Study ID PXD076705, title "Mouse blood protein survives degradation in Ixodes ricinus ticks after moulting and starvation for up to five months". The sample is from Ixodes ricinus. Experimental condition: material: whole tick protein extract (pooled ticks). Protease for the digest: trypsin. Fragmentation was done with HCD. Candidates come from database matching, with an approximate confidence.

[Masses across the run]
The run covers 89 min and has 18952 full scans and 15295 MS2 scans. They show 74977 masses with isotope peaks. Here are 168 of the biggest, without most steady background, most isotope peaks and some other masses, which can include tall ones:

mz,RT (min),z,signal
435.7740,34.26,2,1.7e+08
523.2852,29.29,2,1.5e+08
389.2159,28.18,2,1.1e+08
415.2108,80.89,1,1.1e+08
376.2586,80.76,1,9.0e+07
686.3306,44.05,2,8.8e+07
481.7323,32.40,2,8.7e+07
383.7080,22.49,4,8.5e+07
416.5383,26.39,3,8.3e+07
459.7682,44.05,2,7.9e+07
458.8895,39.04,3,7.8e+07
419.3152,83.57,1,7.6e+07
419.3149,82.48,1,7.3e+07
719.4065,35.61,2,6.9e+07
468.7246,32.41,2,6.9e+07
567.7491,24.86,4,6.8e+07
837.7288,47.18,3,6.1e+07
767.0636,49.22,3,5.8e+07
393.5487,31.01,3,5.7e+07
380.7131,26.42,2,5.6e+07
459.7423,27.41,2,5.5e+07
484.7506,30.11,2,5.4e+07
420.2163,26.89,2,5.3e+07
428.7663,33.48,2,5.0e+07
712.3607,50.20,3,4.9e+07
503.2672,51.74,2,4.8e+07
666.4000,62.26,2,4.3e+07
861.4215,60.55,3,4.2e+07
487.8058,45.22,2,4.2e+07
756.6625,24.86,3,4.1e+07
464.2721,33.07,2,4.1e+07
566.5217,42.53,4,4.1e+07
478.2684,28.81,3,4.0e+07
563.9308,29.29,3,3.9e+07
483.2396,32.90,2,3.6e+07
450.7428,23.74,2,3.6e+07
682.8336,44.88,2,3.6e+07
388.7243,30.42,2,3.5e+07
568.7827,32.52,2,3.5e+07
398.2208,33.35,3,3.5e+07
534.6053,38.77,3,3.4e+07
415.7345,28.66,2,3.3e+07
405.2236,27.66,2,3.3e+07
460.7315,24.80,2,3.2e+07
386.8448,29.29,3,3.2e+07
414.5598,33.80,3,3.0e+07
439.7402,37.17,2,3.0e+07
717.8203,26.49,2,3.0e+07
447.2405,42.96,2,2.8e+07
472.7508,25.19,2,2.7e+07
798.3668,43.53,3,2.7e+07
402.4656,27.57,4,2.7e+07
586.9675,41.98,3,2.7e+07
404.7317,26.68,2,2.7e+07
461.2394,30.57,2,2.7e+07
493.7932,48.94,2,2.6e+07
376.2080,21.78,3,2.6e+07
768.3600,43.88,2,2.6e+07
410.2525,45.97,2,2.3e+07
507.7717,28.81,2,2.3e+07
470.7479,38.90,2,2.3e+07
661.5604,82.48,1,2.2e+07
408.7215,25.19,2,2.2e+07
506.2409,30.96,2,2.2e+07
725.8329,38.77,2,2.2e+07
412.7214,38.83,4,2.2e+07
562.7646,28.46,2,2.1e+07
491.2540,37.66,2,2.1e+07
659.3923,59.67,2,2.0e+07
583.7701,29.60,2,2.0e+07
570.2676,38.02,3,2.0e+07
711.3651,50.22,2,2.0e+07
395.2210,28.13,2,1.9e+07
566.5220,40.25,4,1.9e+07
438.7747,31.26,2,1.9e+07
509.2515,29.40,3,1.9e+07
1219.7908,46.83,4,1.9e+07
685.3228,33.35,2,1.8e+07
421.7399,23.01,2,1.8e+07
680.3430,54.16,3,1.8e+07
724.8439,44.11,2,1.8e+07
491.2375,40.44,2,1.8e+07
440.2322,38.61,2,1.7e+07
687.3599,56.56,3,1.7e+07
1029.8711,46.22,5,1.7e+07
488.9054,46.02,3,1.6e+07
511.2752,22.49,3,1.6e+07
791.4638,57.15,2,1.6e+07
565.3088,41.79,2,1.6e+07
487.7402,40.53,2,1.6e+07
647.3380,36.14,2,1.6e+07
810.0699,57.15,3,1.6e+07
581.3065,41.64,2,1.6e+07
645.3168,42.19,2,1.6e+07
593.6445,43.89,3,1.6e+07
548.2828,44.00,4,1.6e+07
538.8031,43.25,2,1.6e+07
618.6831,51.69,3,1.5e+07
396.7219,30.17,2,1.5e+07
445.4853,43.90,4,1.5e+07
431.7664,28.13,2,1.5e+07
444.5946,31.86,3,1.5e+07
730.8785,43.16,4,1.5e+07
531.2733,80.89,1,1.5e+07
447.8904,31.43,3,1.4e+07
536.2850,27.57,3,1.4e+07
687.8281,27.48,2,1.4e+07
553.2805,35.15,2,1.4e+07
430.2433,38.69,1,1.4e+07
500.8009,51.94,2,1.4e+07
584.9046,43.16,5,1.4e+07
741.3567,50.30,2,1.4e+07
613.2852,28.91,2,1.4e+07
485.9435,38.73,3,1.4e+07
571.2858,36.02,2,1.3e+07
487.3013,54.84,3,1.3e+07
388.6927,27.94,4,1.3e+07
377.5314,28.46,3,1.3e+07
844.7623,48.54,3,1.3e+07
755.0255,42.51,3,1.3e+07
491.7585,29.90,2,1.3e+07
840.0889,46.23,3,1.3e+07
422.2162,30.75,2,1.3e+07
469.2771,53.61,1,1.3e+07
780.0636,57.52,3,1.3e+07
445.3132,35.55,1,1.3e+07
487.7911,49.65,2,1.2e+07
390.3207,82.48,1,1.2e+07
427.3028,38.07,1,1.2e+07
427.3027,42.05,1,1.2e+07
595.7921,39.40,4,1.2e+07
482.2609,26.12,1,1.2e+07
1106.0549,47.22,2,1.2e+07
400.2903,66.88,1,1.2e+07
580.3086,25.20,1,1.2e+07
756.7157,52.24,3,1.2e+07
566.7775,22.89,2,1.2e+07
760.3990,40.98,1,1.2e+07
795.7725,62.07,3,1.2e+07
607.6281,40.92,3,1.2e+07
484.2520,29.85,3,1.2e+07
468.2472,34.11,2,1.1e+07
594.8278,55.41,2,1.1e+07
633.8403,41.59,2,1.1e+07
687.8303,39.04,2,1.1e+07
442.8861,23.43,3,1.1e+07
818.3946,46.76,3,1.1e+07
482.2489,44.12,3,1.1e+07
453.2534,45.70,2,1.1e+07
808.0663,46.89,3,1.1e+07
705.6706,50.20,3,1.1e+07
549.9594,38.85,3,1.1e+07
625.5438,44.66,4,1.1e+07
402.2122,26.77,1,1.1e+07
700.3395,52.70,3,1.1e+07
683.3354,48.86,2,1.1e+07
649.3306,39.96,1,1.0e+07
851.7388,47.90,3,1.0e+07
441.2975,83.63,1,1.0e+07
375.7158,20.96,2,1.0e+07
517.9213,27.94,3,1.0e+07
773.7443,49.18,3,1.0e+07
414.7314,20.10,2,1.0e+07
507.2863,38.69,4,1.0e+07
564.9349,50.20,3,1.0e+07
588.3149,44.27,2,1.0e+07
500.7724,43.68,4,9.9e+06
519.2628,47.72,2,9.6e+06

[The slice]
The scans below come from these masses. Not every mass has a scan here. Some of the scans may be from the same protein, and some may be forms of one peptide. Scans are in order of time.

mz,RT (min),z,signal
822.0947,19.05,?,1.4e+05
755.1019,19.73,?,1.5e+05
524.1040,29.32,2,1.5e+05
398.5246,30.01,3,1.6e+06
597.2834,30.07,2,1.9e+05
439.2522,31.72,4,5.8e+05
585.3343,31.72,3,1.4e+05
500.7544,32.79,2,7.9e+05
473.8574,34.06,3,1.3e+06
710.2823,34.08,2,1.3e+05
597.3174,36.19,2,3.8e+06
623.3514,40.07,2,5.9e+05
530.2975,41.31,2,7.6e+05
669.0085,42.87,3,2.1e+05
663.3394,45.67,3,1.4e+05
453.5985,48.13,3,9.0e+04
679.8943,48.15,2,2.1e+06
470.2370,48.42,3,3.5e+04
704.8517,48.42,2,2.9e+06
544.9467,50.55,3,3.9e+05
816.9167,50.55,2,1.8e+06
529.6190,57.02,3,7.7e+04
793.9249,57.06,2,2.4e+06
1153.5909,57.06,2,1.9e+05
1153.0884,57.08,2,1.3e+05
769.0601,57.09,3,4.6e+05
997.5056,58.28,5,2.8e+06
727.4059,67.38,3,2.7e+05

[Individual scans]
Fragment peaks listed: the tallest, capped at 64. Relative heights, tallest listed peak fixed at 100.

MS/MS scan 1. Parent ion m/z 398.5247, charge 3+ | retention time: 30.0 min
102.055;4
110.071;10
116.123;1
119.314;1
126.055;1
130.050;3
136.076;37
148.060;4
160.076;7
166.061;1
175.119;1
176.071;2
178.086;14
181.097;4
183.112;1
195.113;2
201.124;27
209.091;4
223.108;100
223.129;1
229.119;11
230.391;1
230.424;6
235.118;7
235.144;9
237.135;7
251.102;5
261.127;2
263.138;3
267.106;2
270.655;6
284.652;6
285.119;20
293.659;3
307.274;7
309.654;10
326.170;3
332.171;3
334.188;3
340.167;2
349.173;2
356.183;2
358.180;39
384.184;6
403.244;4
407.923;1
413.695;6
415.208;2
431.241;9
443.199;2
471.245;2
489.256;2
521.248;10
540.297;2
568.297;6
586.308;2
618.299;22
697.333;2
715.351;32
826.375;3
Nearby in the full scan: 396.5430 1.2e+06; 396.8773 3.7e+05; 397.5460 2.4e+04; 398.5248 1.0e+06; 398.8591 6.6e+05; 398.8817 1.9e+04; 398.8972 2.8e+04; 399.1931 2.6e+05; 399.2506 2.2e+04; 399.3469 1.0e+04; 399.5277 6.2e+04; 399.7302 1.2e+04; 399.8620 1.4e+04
Explained peaks: 148.060 is y1; 285.119 is y2; 384.184 is y3; 521.248 is y4; 261.127 is y4++; 618.299 is y5; 309.654 is y5++; 715.351 is y6; 358.180 is y6++; 251.102 is b2; 130.050 is y1-H2O; 267.106 is y2-H2O; 697.333 is y6-H2O; 349.173 is y6-H2O++; 826.375 is y7-H2O; 413.695 is y7-H2O++; 223.108 is a2; 195.113 is internal PP; 201.124 is internal VE-CO; 229.119 is internal VE; 235.118 is internal PH; 235.144 is internal YV-CO; 237.135 is internal HV; 263.138 is internal YV; 326.170 is internal VEP; 332.171 is internal PPH; 334.188 is internal PHV; 431.241 is internal PPHV; 471.245 is internal PHVH; 568.297 is internal PPHVH; 102.055 is immonium E; 110.071 is immonium H; 136.076 is immonium Y
Candidates:
- SYVEPPHVHE (99%)

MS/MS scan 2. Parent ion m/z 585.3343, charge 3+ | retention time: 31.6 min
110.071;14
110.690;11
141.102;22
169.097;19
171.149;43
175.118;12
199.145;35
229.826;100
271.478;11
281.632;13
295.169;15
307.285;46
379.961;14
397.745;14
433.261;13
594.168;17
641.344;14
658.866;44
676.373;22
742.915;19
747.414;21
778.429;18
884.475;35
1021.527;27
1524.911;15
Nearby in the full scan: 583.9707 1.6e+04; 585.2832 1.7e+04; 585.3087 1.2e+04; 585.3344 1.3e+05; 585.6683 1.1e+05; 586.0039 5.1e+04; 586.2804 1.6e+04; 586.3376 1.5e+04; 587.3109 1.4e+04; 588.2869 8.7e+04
Explained peaks: 175.118 is y1; 676.373 is y6; 747.414 is y7; 884.475 is y8; 1021.527 is y9; 658.866 is y12++; 742.915 is y14++; 778.429 is y15++; 199.145 is b2; 171.149 is a2; 141.102 is internal AP-CO; 169.097 is internal AP; 110.071 is immonium H
Candidates:
- VVAPAPVVHHAPAVAYR (99%)

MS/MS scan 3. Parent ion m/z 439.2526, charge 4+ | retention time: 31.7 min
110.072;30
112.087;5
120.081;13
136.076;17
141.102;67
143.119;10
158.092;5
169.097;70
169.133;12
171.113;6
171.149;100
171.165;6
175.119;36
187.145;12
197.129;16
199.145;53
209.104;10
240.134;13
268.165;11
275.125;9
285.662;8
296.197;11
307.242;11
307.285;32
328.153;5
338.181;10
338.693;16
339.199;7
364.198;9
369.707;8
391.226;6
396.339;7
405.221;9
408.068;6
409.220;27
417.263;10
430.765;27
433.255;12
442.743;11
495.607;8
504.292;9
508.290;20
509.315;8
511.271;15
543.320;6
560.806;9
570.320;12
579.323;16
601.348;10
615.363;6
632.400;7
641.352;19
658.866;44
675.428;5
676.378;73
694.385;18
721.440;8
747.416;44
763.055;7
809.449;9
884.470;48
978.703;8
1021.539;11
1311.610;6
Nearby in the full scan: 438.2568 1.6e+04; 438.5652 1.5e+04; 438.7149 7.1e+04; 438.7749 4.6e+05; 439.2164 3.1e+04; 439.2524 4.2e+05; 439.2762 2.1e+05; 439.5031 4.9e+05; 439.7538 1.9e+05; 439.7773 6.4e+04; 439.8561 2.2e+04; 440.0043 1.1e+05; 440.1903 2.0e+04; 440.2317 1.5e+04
The same neutral mass as scan 2, in a different charge state and at about the same time. Shared peaks include that scan's b2, y1, y6, y7, y8, y9 and y12++.
Explained peaks: 175.119 is y1; 338.181 is y2; 409.220 is y3; 508.290 is y4; 579.323 is y5; 676.378 is y6; 338.693 is y6++; 747.416 is y7; 884.470 is y8; 442.743 is y8++; 1021.539 is y9; 511.271 is y9++; 560.806 is y10++; 658.866 is y12++; 694.385 is y13++; 495.607 is y14+++; 199.145 is b2; 504.292 is b10++; 158.092 is y1-NH3; 171.149 is a2; 141.102 is internal AP-CO; 143.119 is internal VA-CO; 169.097 is internal AP; 169.133 is internal PV-CO; 171.113 is internal VA; 197.129 is internal PV; 209.104 is internal HA; 240.134 is internal APA; 268.165 is internal VAP; 275.125 is internal HH; 296.197 is internal PVV; 433.255 is internal PVVH; 570.320 is internal PVVHH; 601.348 is internal PAPVVH; 641.352 is internal PVVHHA; 110.072 is immonium H; 112.087 is immonium R-NH3; 136.076 is immonium Y
Candidates:
- VVAPAPVVHHAPAVAYR (99%)

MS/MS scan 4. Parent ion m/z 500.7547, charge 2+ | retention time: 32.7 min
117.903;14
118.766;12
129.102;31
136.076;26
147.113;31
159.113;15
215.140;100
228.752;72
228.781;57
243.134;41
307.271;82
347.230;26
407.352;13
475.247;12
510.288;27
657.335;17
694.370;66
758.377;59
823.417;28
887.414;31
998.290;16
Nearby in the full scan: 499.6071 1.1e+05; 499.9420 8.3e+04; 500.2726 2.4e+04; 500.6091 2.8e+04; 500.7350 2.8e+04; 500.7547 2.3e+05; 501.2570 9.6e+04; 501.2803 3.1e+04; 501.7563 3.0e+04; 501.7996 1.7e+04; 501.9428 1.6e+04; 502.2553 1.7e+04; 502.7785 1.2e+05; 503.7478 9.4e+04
Explained peaks: 147.113 is y1; 347.230 is y3; 510.288 is y4; 657.335 is y5; 758.377 is y6; 887.414 is y7; 243.134 is b2; 129.102 is y1-H2O; 823.417 is y7-CH4SO; 215.140 is a2; 136.076 is immonium Y
Candidates:
- LETM[+15.9949]YSLK (99%)

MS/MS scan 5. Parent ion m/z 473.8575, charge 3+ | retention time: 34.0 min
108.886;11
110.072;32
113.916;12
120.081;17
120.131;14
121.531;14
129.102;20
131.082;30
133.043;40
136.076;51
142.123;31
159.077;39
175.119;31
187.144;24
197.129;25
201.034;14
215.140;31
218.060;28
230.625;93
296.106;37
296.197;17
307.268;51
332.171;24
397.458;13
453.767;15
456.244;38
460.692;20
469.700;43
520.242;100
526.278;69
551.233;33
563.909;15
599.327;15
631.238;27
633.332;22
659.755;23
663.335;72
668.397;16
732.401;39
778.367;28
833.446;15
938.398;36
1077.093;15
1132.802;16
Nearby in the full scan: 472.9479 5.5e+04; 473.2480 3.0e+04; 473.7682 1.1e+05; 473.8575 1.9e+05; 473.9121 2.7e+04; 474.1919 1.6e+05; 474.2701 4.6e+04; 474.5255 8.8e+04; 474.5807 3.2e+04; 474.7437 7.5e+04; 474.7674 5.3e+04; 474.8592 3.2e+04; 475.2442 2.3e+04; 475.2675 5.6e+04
Explained peaks: 175.119 is y1; 526.278 is y4; 663.335 is y5; 332.171 is y5++; 778.367 is y6; 938.398 is y7; 469.700 is y7++; 551.233 is y8++; 631.238 is y9++; 659.755 is y10++; 159.077 is b2; 460.692 is y7-H2O++; 131.082 is a2; 218.060 is internal GC[+57.0215]; 110.072 is immonium H; 120.081 is immonium F; 133.043 is immonium C(cam); 136.076 is immonium Y
Candidates:
- TGC[+57.0215]YC[+57.0215]DHGFFR (99%)

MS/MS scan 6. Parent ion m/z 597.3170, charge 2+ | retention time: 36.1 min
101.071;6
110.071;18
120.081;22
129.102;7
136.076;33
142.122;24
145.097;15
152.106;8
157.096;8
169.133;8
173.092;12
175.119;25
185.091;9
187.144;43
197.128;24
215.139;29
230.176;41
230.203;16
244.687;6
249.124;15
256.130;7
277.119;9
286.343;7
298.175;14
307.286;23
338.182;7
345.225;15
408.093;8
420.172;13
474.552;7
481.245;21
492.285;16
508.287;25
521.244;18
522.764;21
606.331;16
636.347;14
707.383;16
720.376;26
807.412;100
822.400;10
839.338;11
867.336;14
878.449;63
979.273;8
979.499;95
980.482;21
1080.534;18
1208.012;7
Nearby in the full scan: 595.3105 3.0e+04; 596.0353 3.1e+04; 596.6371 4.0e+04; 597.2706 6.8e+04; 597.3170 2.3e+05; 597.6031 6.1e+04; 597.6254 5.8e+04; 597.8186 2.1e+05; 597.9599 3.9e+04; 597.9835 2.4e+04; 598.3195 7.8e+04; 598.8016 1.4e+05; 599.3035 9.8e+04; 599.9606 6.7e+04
Explained peaks: 175.119 is y1; 345.225 is y3; 492.285 is y4; 606.331 is y5; 720.376 is y6; 807.412 is y7; 878.449 is y8; 979.499 is y9; 1080.534 is y10; 215.139 is b2; 481.245 is y9-H2O++; 197.128 is b2-H2O; 298.175 is b3-H2O; 187.144 is a2; 145.097 is internal TA-CO; 173.092 is internal TA; 120.081 is immonium F
Candidates:
- LTTASNNFGLR (99%)

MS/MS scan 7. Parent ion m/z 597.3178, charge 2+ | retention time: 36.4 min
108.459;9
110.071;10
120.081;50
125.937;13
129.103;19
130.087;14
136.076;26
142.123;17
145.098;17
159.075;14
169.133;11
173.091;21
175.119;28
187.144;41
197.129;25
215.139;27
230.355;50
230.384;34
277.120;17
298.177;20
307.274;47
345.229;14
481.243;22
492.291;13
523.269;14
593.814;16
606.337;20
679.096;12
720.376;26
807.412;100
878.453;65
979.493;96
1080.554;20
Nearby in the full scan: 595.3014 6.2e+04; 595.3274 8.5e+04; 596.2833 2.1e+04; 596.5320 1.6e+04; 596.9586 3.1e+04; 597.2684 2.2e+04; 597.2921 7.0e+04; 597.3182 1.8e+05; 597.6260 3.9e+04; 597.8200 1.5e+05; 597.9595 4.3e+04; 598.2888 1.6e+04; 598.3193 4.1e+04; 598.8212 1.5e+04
The same precursor as scan 6 and at about the same time. Shared peaks include that scan's y3, y4, y5, y6, y7, y8, y9 and y10.
Explained peaks: 175.119 is y1; 345.229 is y3; 492.291 is y4; 606.337 is y5; 720.376 is y6; 807.412 is y7; 878.453 is y8; 979.493 is y9; 1080.554 is y10; 215.139 is b2; 481.243 is y9-H2O++; 197.129 is b2-H2O; 298.177 is b3-H2O; 187.144 is a2; 145.098 is internal TA-CO; 159.075 is internal AS; 173.091 is internal TA; 120.081 is immonium F
Candidates:
- LTTASNNFGLR (99%)

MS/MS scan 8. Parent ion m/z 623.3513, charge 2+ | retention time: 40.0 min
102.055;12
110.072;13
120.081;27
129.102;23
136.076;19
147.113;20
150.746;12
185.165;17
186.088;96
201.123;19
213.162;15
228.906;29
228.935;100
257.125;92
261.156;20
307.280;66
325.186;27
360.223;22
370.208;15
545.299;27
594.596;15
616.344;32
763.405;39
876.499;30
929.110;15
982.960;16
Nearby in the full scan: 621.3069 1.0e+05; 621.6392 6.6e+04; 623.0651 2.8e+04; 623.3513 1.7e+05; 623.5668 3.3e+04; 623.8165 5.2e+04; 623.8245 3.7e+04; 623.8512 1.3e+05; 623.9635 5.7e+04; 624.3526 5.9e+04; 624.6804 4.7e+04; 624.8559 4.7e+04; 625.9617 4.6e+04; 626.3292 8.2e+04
Explained peaks: 147.113 is y1; 261.156 is y2; 360.223 is y3; 545.299 is y5; 616.344 is y6; 763.405 is y7; 876.499 is y8; 186.088 is b2; 257.125 is b3; 370.208 is b4; 129.102 is y1-H2O; 120.081 is immonium F
Candidates:
- ANAILFAGQVNK (99%)

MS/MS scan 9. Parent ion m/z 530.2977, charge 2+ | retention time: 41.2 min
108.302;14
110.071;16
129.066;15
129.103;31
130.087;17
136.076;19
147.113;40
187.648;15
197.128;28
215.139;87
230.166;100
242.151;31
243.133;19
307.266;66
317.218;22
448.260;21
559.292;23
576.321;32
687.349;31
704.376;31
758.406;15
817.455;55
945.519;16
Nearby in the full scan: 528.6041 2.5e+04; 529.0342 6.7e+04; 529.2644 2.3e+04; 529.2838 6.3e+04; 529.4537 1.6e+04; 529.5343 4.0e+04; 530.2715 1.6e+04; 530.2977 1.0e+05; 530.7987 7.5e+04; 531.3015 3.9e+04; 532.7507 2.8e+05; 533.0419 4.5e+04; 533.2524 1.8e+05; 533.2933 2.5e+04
Explained peaks: 147.113 is y1; 317.218 is y3; 448.260 is y4; 576.321 is y5; 704.376 is y6; 817.455 is y7; 243.133 is b2; 129.103 is y1-H2O; 130.087 is y1-NH3; 559.292 is y5-NH3; 687.349 is y6-NH3; 215.139 is a2; 242.151 is internal LQ
Candidates:
- EILQQMGIK (99%)

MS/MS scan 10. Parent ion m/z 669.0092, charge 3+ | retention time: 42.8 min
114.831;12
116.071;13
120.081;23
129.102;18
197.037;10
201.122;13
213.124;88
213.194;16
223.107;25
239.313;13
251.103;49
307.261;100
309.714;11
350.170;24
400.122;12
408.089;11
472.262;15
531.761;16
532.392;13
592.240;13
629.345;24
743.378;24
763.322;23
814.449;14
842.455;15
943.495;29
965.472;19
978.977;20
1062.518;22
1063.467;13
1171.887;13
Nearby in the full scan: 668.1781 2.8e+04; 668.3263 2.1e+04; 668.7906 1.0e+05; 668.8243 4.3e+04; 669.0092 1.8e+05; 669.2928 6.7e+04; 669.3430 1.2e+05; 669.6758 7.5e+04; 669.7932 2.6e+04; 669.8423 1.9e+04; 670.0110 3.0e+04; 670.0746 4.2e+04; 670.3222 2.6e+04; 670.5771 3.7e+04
Explained peaks: 965.472 is y9; 1062.518 is y10; 531.761 is y10++; 201.122 is b3++; 629.345 is b5; 743.378 is b7; 842.455 is b8; 943.495 is b9; 472.262 is b9++; 129.102 is y1-H2O; 120.081 is immonium F
Candidates:
- RPFLN[+0.9840]GGVTPAEVDTM[+15.9949]VGK (80%)

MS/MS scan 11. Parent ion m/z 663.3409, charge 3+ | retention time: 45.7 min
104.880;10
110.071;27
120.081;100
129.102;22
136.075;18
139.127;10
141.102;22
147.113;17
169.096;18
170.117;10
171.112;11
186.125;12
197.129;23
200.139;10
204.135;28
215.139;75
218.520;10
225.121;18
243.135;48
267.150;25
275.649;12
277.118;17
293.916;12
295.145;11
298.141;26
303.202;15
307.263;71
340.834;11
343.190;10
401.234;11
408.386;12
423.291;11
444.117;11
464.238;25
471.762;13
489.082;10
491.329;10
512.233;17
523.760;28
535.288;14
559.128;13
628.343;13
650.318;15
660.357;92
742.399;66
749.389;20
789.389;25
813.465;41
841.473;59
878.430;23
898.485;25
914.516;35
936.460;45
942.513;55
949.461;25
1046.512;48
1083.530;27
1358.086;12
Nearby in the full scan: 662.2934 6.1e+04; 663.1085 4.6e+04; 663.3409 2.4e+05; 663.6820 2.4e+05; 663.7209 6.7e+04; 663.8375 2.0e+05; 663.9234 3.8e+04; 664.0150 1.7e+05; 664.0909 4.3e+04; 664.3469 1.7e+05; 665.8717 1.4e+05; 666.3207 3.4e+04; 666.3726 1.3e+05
Explained peaks: 147.113 is y1; 204.135 is y2; 303.202 is y3; 535.288 is y5; 650.318 is y6; 749.389 is y7; 878.430 is y8; 949.461 is y9; 1046.512 is y10; 523.760 is y10++; 401.234 is b3; 343.190 is b6++; 742.399 is b7; 841.473 is b8; 942.513 is b9; 471.762 is b9++; 129.102 is y1-H2O; 186.125 is y2-H2O; 914.516 is a9; 298.141 is internal PAE; 512.233 is internal PAEVD; 120.081 is immonium F
Candidates:
- RPFLNGGVTPAEVDTMVGK (90%)

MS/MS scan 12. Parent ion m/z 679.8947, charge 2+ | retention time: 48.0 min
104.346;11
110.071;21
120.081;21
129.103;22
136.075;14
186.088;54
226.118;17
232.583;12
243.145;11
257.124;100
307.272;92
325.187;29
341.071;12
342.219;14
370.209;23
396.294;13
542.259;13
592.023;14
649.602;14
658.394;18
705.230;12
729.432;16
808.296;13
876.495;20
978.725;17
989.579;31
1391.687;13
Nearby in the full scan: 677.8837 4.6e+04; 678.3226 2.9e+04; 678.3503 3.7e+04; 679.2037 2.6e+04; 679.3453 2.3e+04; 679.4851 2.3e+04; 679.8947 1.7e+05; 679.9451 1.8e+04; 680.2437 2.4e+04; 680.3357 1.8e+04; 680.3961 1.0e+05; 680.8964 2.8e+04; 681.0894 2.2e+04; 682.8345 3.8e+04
Compared with scan 8, this peptide measures about 113.09 Da heavier. The peaks in common include that scan's b2, b3 and b4. Shifted by that mass: scan 8's y5 to 658.394 (y6 here), y6 to 729.432 (y7 here), y7 to 876.495 (y8 here), y8 to 989.579 (y9 here).
Explained peaks: 658.394 is y6; 729.432 is y7; 876.495 is y8; 989.579 is y9; 186.088 is b2; 257.124 is b3; 370.209 is b4; 243.145 is internal NK; 120.081 is immonium F
Candidates:
- ANAILFAGQVNKL (99%)

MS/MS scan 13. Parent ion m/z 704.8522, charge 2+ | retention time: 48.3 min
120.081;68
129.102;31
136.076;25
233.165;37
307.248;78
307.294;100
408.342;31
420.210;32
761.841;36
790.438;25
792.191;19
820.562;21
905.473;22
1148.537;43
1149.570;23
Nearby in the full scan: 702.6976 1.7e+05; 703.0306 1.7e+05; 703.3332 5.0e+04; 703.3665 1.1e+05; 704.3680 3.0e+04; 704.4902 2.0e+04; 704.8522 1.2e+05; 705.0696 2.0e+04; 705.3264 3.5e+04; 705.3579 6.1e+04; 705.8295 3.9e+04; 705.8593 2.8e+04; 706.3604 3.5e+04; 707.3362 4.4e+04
Explained peaks: 420.210 is y4; 790.438 is y8; 905.473 is y9; 1148.537 is y12; 129.102 is y1-H2O; 233.165 is a2; 120.081 is immonium F
Candidates:
- IFDGADLSGITGDK (90%)

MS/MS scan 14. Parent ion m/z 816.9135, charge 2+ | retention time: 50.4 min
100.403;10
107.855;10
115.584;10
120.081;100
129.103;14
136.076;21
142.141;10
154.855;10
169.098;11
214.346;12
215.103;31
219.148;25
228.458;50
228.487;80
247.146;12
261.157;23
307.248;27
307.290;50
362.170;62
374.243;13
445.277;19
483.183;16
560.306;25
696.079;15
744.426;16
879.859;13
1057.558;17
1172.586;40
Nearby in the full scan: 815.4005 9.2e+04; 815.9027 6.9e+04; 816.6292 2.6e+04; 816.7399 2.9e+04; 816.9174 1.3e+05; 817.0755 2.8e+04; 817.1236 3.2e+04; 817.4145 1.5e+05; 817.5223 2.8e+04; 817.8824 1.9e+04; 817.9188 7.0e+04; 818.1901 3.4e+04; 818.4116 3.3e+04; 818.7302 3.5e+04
Explained peaks: 261.157 is y2; 374.243 is y3; 445.277 is y4; 560.306 is y5; 744.426 is y7; 1057.558 is y11; 1172.586 is y12; 215.103 is b2; 362.170 is b3; 129.103 is y1-H2O; 219.148 is internal FV-CO; 247.146 is internal FV; 120.081 is immonium F
Candidates:
- VDFVDGGQAAIDAINK (99%)

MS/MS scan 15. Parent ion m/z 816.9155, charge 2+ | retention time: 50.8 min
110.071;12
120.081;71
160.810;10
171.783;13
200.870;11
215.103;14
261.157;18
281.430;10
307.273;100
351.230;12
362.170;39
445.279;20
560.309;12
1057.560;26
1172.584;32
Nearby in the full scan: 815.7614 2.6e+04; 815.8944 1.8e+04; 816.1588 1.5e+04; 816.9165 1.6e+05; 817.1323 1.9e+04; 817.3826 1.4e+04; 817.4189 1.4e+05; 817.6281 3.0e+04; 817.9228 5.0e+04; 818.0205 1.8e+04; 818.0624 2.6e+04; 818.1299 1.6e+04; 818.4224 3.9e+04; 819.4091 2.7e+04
Same precursor as scan 14 and at about the same time. Recurring here: that scan's b2, b3, y2, y4, y5, y11 and y12.
Explained peaks: 261.157 is y2; 445.279 is y4; 560.309 is y5; 1057.560 is y11; 1172.584 is y12; 215.103 is b2; 362.170 is b3; 120.081 is immonium F
Candidates:
- VDFVDGGQAAIDAINK (90%)

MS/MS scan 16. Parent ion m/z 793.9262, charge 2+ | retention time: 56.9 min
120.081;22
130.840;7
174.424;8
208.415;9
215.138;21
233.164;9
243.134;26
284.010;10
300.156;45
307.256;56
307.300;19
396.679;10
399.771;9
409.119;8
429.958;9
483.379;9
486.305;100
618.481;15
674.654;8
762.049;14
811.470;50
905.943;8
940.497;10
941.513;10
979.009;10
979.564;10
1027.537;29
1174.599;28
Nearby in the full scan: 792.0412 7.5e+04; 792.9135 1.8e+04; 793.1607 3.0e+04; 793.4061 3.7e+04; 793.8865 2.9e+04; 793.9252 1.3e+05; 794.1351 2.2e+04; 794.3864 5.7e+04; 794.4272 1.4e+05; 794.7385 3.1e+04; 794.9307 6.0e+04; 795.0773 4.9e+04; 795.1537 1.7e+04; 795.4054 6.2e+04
Explained peaks: 486.305 is y4; 811.470 is y7; 940.497 is y8; 1027.537 is y9; 1174.599 is y10; 243.134 is b2; 300.156 is b3; 215.138 is a2; 120.081 is immonium F
Candidates:
- IEGLFSEPLDPLTR (99%)

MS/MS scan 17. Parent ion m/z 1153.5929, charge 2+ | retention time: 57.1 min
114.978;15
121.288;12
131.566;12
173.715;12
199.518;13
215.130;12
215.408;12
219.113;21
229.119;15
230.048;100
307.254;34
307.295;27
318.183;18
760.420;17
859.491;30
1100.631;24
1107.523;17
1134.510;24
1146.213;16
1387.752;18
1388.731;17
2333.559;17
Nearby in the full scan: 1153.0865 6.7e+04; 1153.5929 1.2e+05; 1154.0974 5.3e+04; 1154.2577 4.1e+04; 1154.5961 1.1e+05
Explained peaks: 760.420 is y8; 859.491 is y9; 1100.631 is y12; 1387.752 is y15; 219.113 is b2; 318.183 is b3
Candidates:
- AFVEVNEEGTEAAVVSGVIGATR with an M+1 precursor (90%)

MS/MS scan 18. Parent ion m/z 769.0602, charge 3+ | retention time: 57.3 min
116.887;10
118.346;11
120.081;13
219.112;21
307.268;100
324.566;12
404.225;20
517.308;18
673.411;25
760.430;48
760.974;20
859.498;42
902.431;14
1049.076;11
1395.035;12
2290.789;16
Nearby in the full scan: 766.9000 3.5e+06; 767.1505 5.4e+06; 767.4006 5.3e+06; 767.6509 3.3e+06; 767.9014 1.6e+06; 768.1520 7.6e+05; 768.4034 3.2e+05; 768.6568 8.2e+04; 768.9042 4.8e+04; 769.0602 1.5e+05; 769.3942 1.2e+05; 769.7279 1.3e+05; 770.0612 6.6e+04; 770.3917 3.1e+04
Explained peaks: 404.225 is y4; 517.308 is y5; 760.430 is y8; 859.498 is y9; 219.112 is b2; 120.081 is immonium F
Candidates:
- AFVEVNEEGTEAAVVSGVIGATR (90%)

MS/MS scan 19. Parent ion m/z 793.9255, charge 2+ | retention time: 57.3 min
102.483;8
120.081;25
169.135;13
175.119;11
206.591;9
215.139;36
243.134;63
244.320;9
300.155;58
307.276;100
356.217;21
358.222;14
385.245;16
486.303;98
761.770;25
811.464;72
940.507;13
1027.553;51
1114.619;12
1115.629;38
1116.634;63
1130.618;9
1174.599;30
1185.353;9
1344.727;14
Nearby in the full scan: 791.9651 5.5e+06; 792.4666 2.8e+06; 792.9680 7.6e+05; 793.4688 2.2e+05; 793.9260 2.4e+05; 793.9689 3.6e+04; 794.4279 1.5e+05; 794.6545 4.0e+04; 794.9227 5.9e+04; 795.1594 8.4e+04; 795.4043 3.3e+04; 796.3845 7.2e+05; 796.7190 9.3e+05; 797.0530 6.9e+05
The same precursor as scan 16 and at about the same time. Shared peaks include that scan's b2, b3, y4, y7, y8, y9 and y10.
Explained peaks: 175.119 is y1; 486.303 is y4; 811.464 is y7; 940.507 is y8; 1027.553 is y9; 1174.599 is y10; 1344.727 is y12; 243.134 is b2; 300.155 is b3; 215.139 is a2; 120.081 is immonium F
Candidates:
- IEGLFSEPLDPLTR (99%)

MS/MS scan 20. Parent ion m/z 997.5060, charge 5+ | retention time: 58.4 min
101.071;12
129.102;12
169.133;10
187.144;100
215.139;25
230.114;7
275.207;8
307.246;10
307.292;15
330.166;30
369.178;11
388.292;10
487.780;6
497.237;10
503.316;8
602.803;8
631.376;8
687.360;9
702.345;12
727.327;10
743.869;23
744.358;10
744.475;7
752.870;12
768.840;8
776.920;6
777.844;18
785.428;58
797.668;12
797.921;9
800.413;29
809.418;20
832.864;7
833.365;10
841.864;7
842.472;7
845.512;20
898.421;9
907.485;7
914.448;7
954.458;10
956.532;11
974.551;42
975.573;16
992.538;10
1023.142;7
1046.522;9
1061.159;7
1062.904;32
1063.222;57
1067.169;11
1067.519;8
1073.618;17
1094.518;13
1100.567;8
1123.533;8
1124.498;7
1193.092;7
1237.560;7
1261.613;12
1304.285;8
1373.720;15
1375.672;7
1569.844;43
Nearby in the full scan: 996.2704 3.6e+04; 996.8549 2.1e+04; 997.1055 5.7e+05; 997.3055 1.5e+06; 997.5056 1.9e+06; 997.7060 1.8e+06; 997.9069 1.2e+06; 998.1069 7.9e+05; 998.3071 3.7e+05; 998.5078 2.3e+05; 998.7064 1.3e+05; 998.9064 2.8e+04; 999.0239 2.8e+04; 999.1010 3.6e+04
Explained peaks: none
Candidates: no reliable match

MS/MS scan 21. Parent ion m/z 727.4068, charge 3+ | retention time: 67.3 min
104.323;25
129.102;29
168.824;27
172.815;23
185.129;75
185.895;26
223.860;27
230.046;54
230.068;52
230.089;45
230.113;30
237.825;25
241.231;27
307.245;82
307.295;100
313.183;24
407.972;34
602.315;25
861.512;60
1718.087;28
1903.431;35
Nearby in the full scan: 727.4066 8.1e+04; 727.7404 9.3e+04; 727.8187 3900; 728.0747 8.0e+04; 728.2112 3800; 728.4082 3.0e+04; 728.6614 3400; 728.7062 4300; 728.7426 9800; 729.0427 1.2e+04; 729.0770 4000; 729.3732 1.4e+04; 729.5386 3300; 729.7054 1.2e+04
Explained peaks: none
Candidates: unidentified

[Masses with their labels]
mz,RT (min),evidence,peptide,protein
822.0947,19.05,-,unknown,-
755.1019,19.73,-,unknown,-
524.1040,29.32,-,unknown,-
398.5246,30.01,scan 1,SYVEPPHVHE,Putative chymotrypsin inhibitor (V5HZW1)
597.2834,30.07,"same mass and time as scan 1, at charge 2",SYVEPPHVHE,Putative chymotrypsin inhibitor (V5HZW1)
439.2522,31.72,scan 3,VVAPAPVVHHAPAVAYR,Putative cuticle protein (A0A131Y589)
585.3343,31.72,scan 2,VVAPAPVVHHAPAVAYR,Putative cuticle protein (A0A131Y589)
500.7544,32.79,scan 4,LETM[+15.9949]YSLK,Putative blood meal-induced serine protease inhibitor (A0A147BWE2)
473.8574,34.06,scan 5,TGC[+57.0215]YC[+57.0215]DHGFFR,Putative chymotrypsin inhibitor (V5HZW1)
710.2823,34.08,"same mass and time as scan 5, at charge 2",TGC[+57.0215]YC[+57.0215]DHGFFR,Putative chymotrypsin inhibitor (V5HZW1)
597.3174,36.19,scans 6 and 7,LTTASNNFGLR,Putative blood meal-induced serine protease inhibitor (A0A147BWE2)
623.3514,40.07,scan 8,ANAILFAGQVNK,Putative blood meal-induced serine protease inhibitor (A0A147BWE2)
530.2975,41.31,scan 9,EILQQMGIK,Putative blood meal-induced serine protease inhibitor (A0A147BWE2)
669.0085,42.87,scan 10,RPFLN[+0.9840]GGVTPAEVDTM[+15.9949]VGK (uncertain),"Putative blood meal-induced serine protease inhibitor (A0A147BWE2), if the peptide is right"
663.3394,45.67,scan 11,RPFLNGGVTPAEVDTMVGK,Putative blood meal-induced serine protease inhibitor (A0A147BWE2)
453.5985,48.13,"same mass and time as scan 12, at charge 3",ANAILFAGQVNKL,Putative blood meal-induced serine protease inhibitor (A0A147BWE2)
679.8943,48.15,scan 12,ANAILFAGQVNKL,Putative blood meal-induced serine protease inhibitor (A0A147BWE2)
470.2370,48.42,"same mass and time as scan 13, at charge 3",IFDGADLSGITGDK,Putative blood meal-induced serine protease inhibitor (A0A147BWE2)
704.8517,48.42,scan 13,IFDGADLSGITGDK,Putative blood meal-induced serine protease inhibitor (A0A147BWE2)
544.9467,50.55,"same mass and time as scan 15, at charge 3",VDFVDGGQAAIDAINK,Putative blood meal-induced serine protease inhibitor (A0A147BWE2)
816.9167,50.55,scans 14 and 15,VDFVDGGQAAIDAINK,Putative blood meal-induced serine protease inhibitor (A0A147BWE2)
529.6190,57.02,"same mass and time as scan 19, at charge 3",IEGLFSEPLDPLTR,Putative blood meal-induced serine protease inhibitor (A0A147BWE2)
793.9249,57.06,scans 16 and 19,IEGLFSEPLDPLTR,Putative blood meal-induced serine protease inhibitor (A0A147BWE2)
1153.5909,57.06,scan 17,AFVEVNEEGTEAAVVSGVIGATR with an M+1 precursor,Putative blood meal-induced serine protease inhibitor (A0A147BWE2)
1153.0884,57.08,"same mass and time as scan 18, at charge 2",AFVEVNEEGTEAAVVSGVIGATR,Putative blood meal-induced serine protease inhibitor (A0A147BWE2)
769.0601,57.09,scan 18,AFVEVNEEGTEAAVVSGVIGATR,Putative blood meal-induced serine protease inhibitor (A0A147BWE2)
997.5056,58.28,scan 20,unknown,-
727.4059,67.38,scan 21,unknown,-

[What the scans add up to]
- Scans 1 and 5: 2 peptides of Putative chymotrypsin inhibitor (V5HZW1). These scans cover residues 68-78 and 98-107 of its 107 residues.
- Scans 4, 6, 7, 8, 9, 11, 12, 13, 14, 15, 16, 17, 18 and 19: 10 peptides of Putative blood meal-induced serine protease inhibitor (A0A147BWE2). These scans cover residues 22-32, 140-155, 165-178, 203-221, 292-308, 310-323, 334-356 and 380-392 of its 392 residues. Scan 10 may belong here too.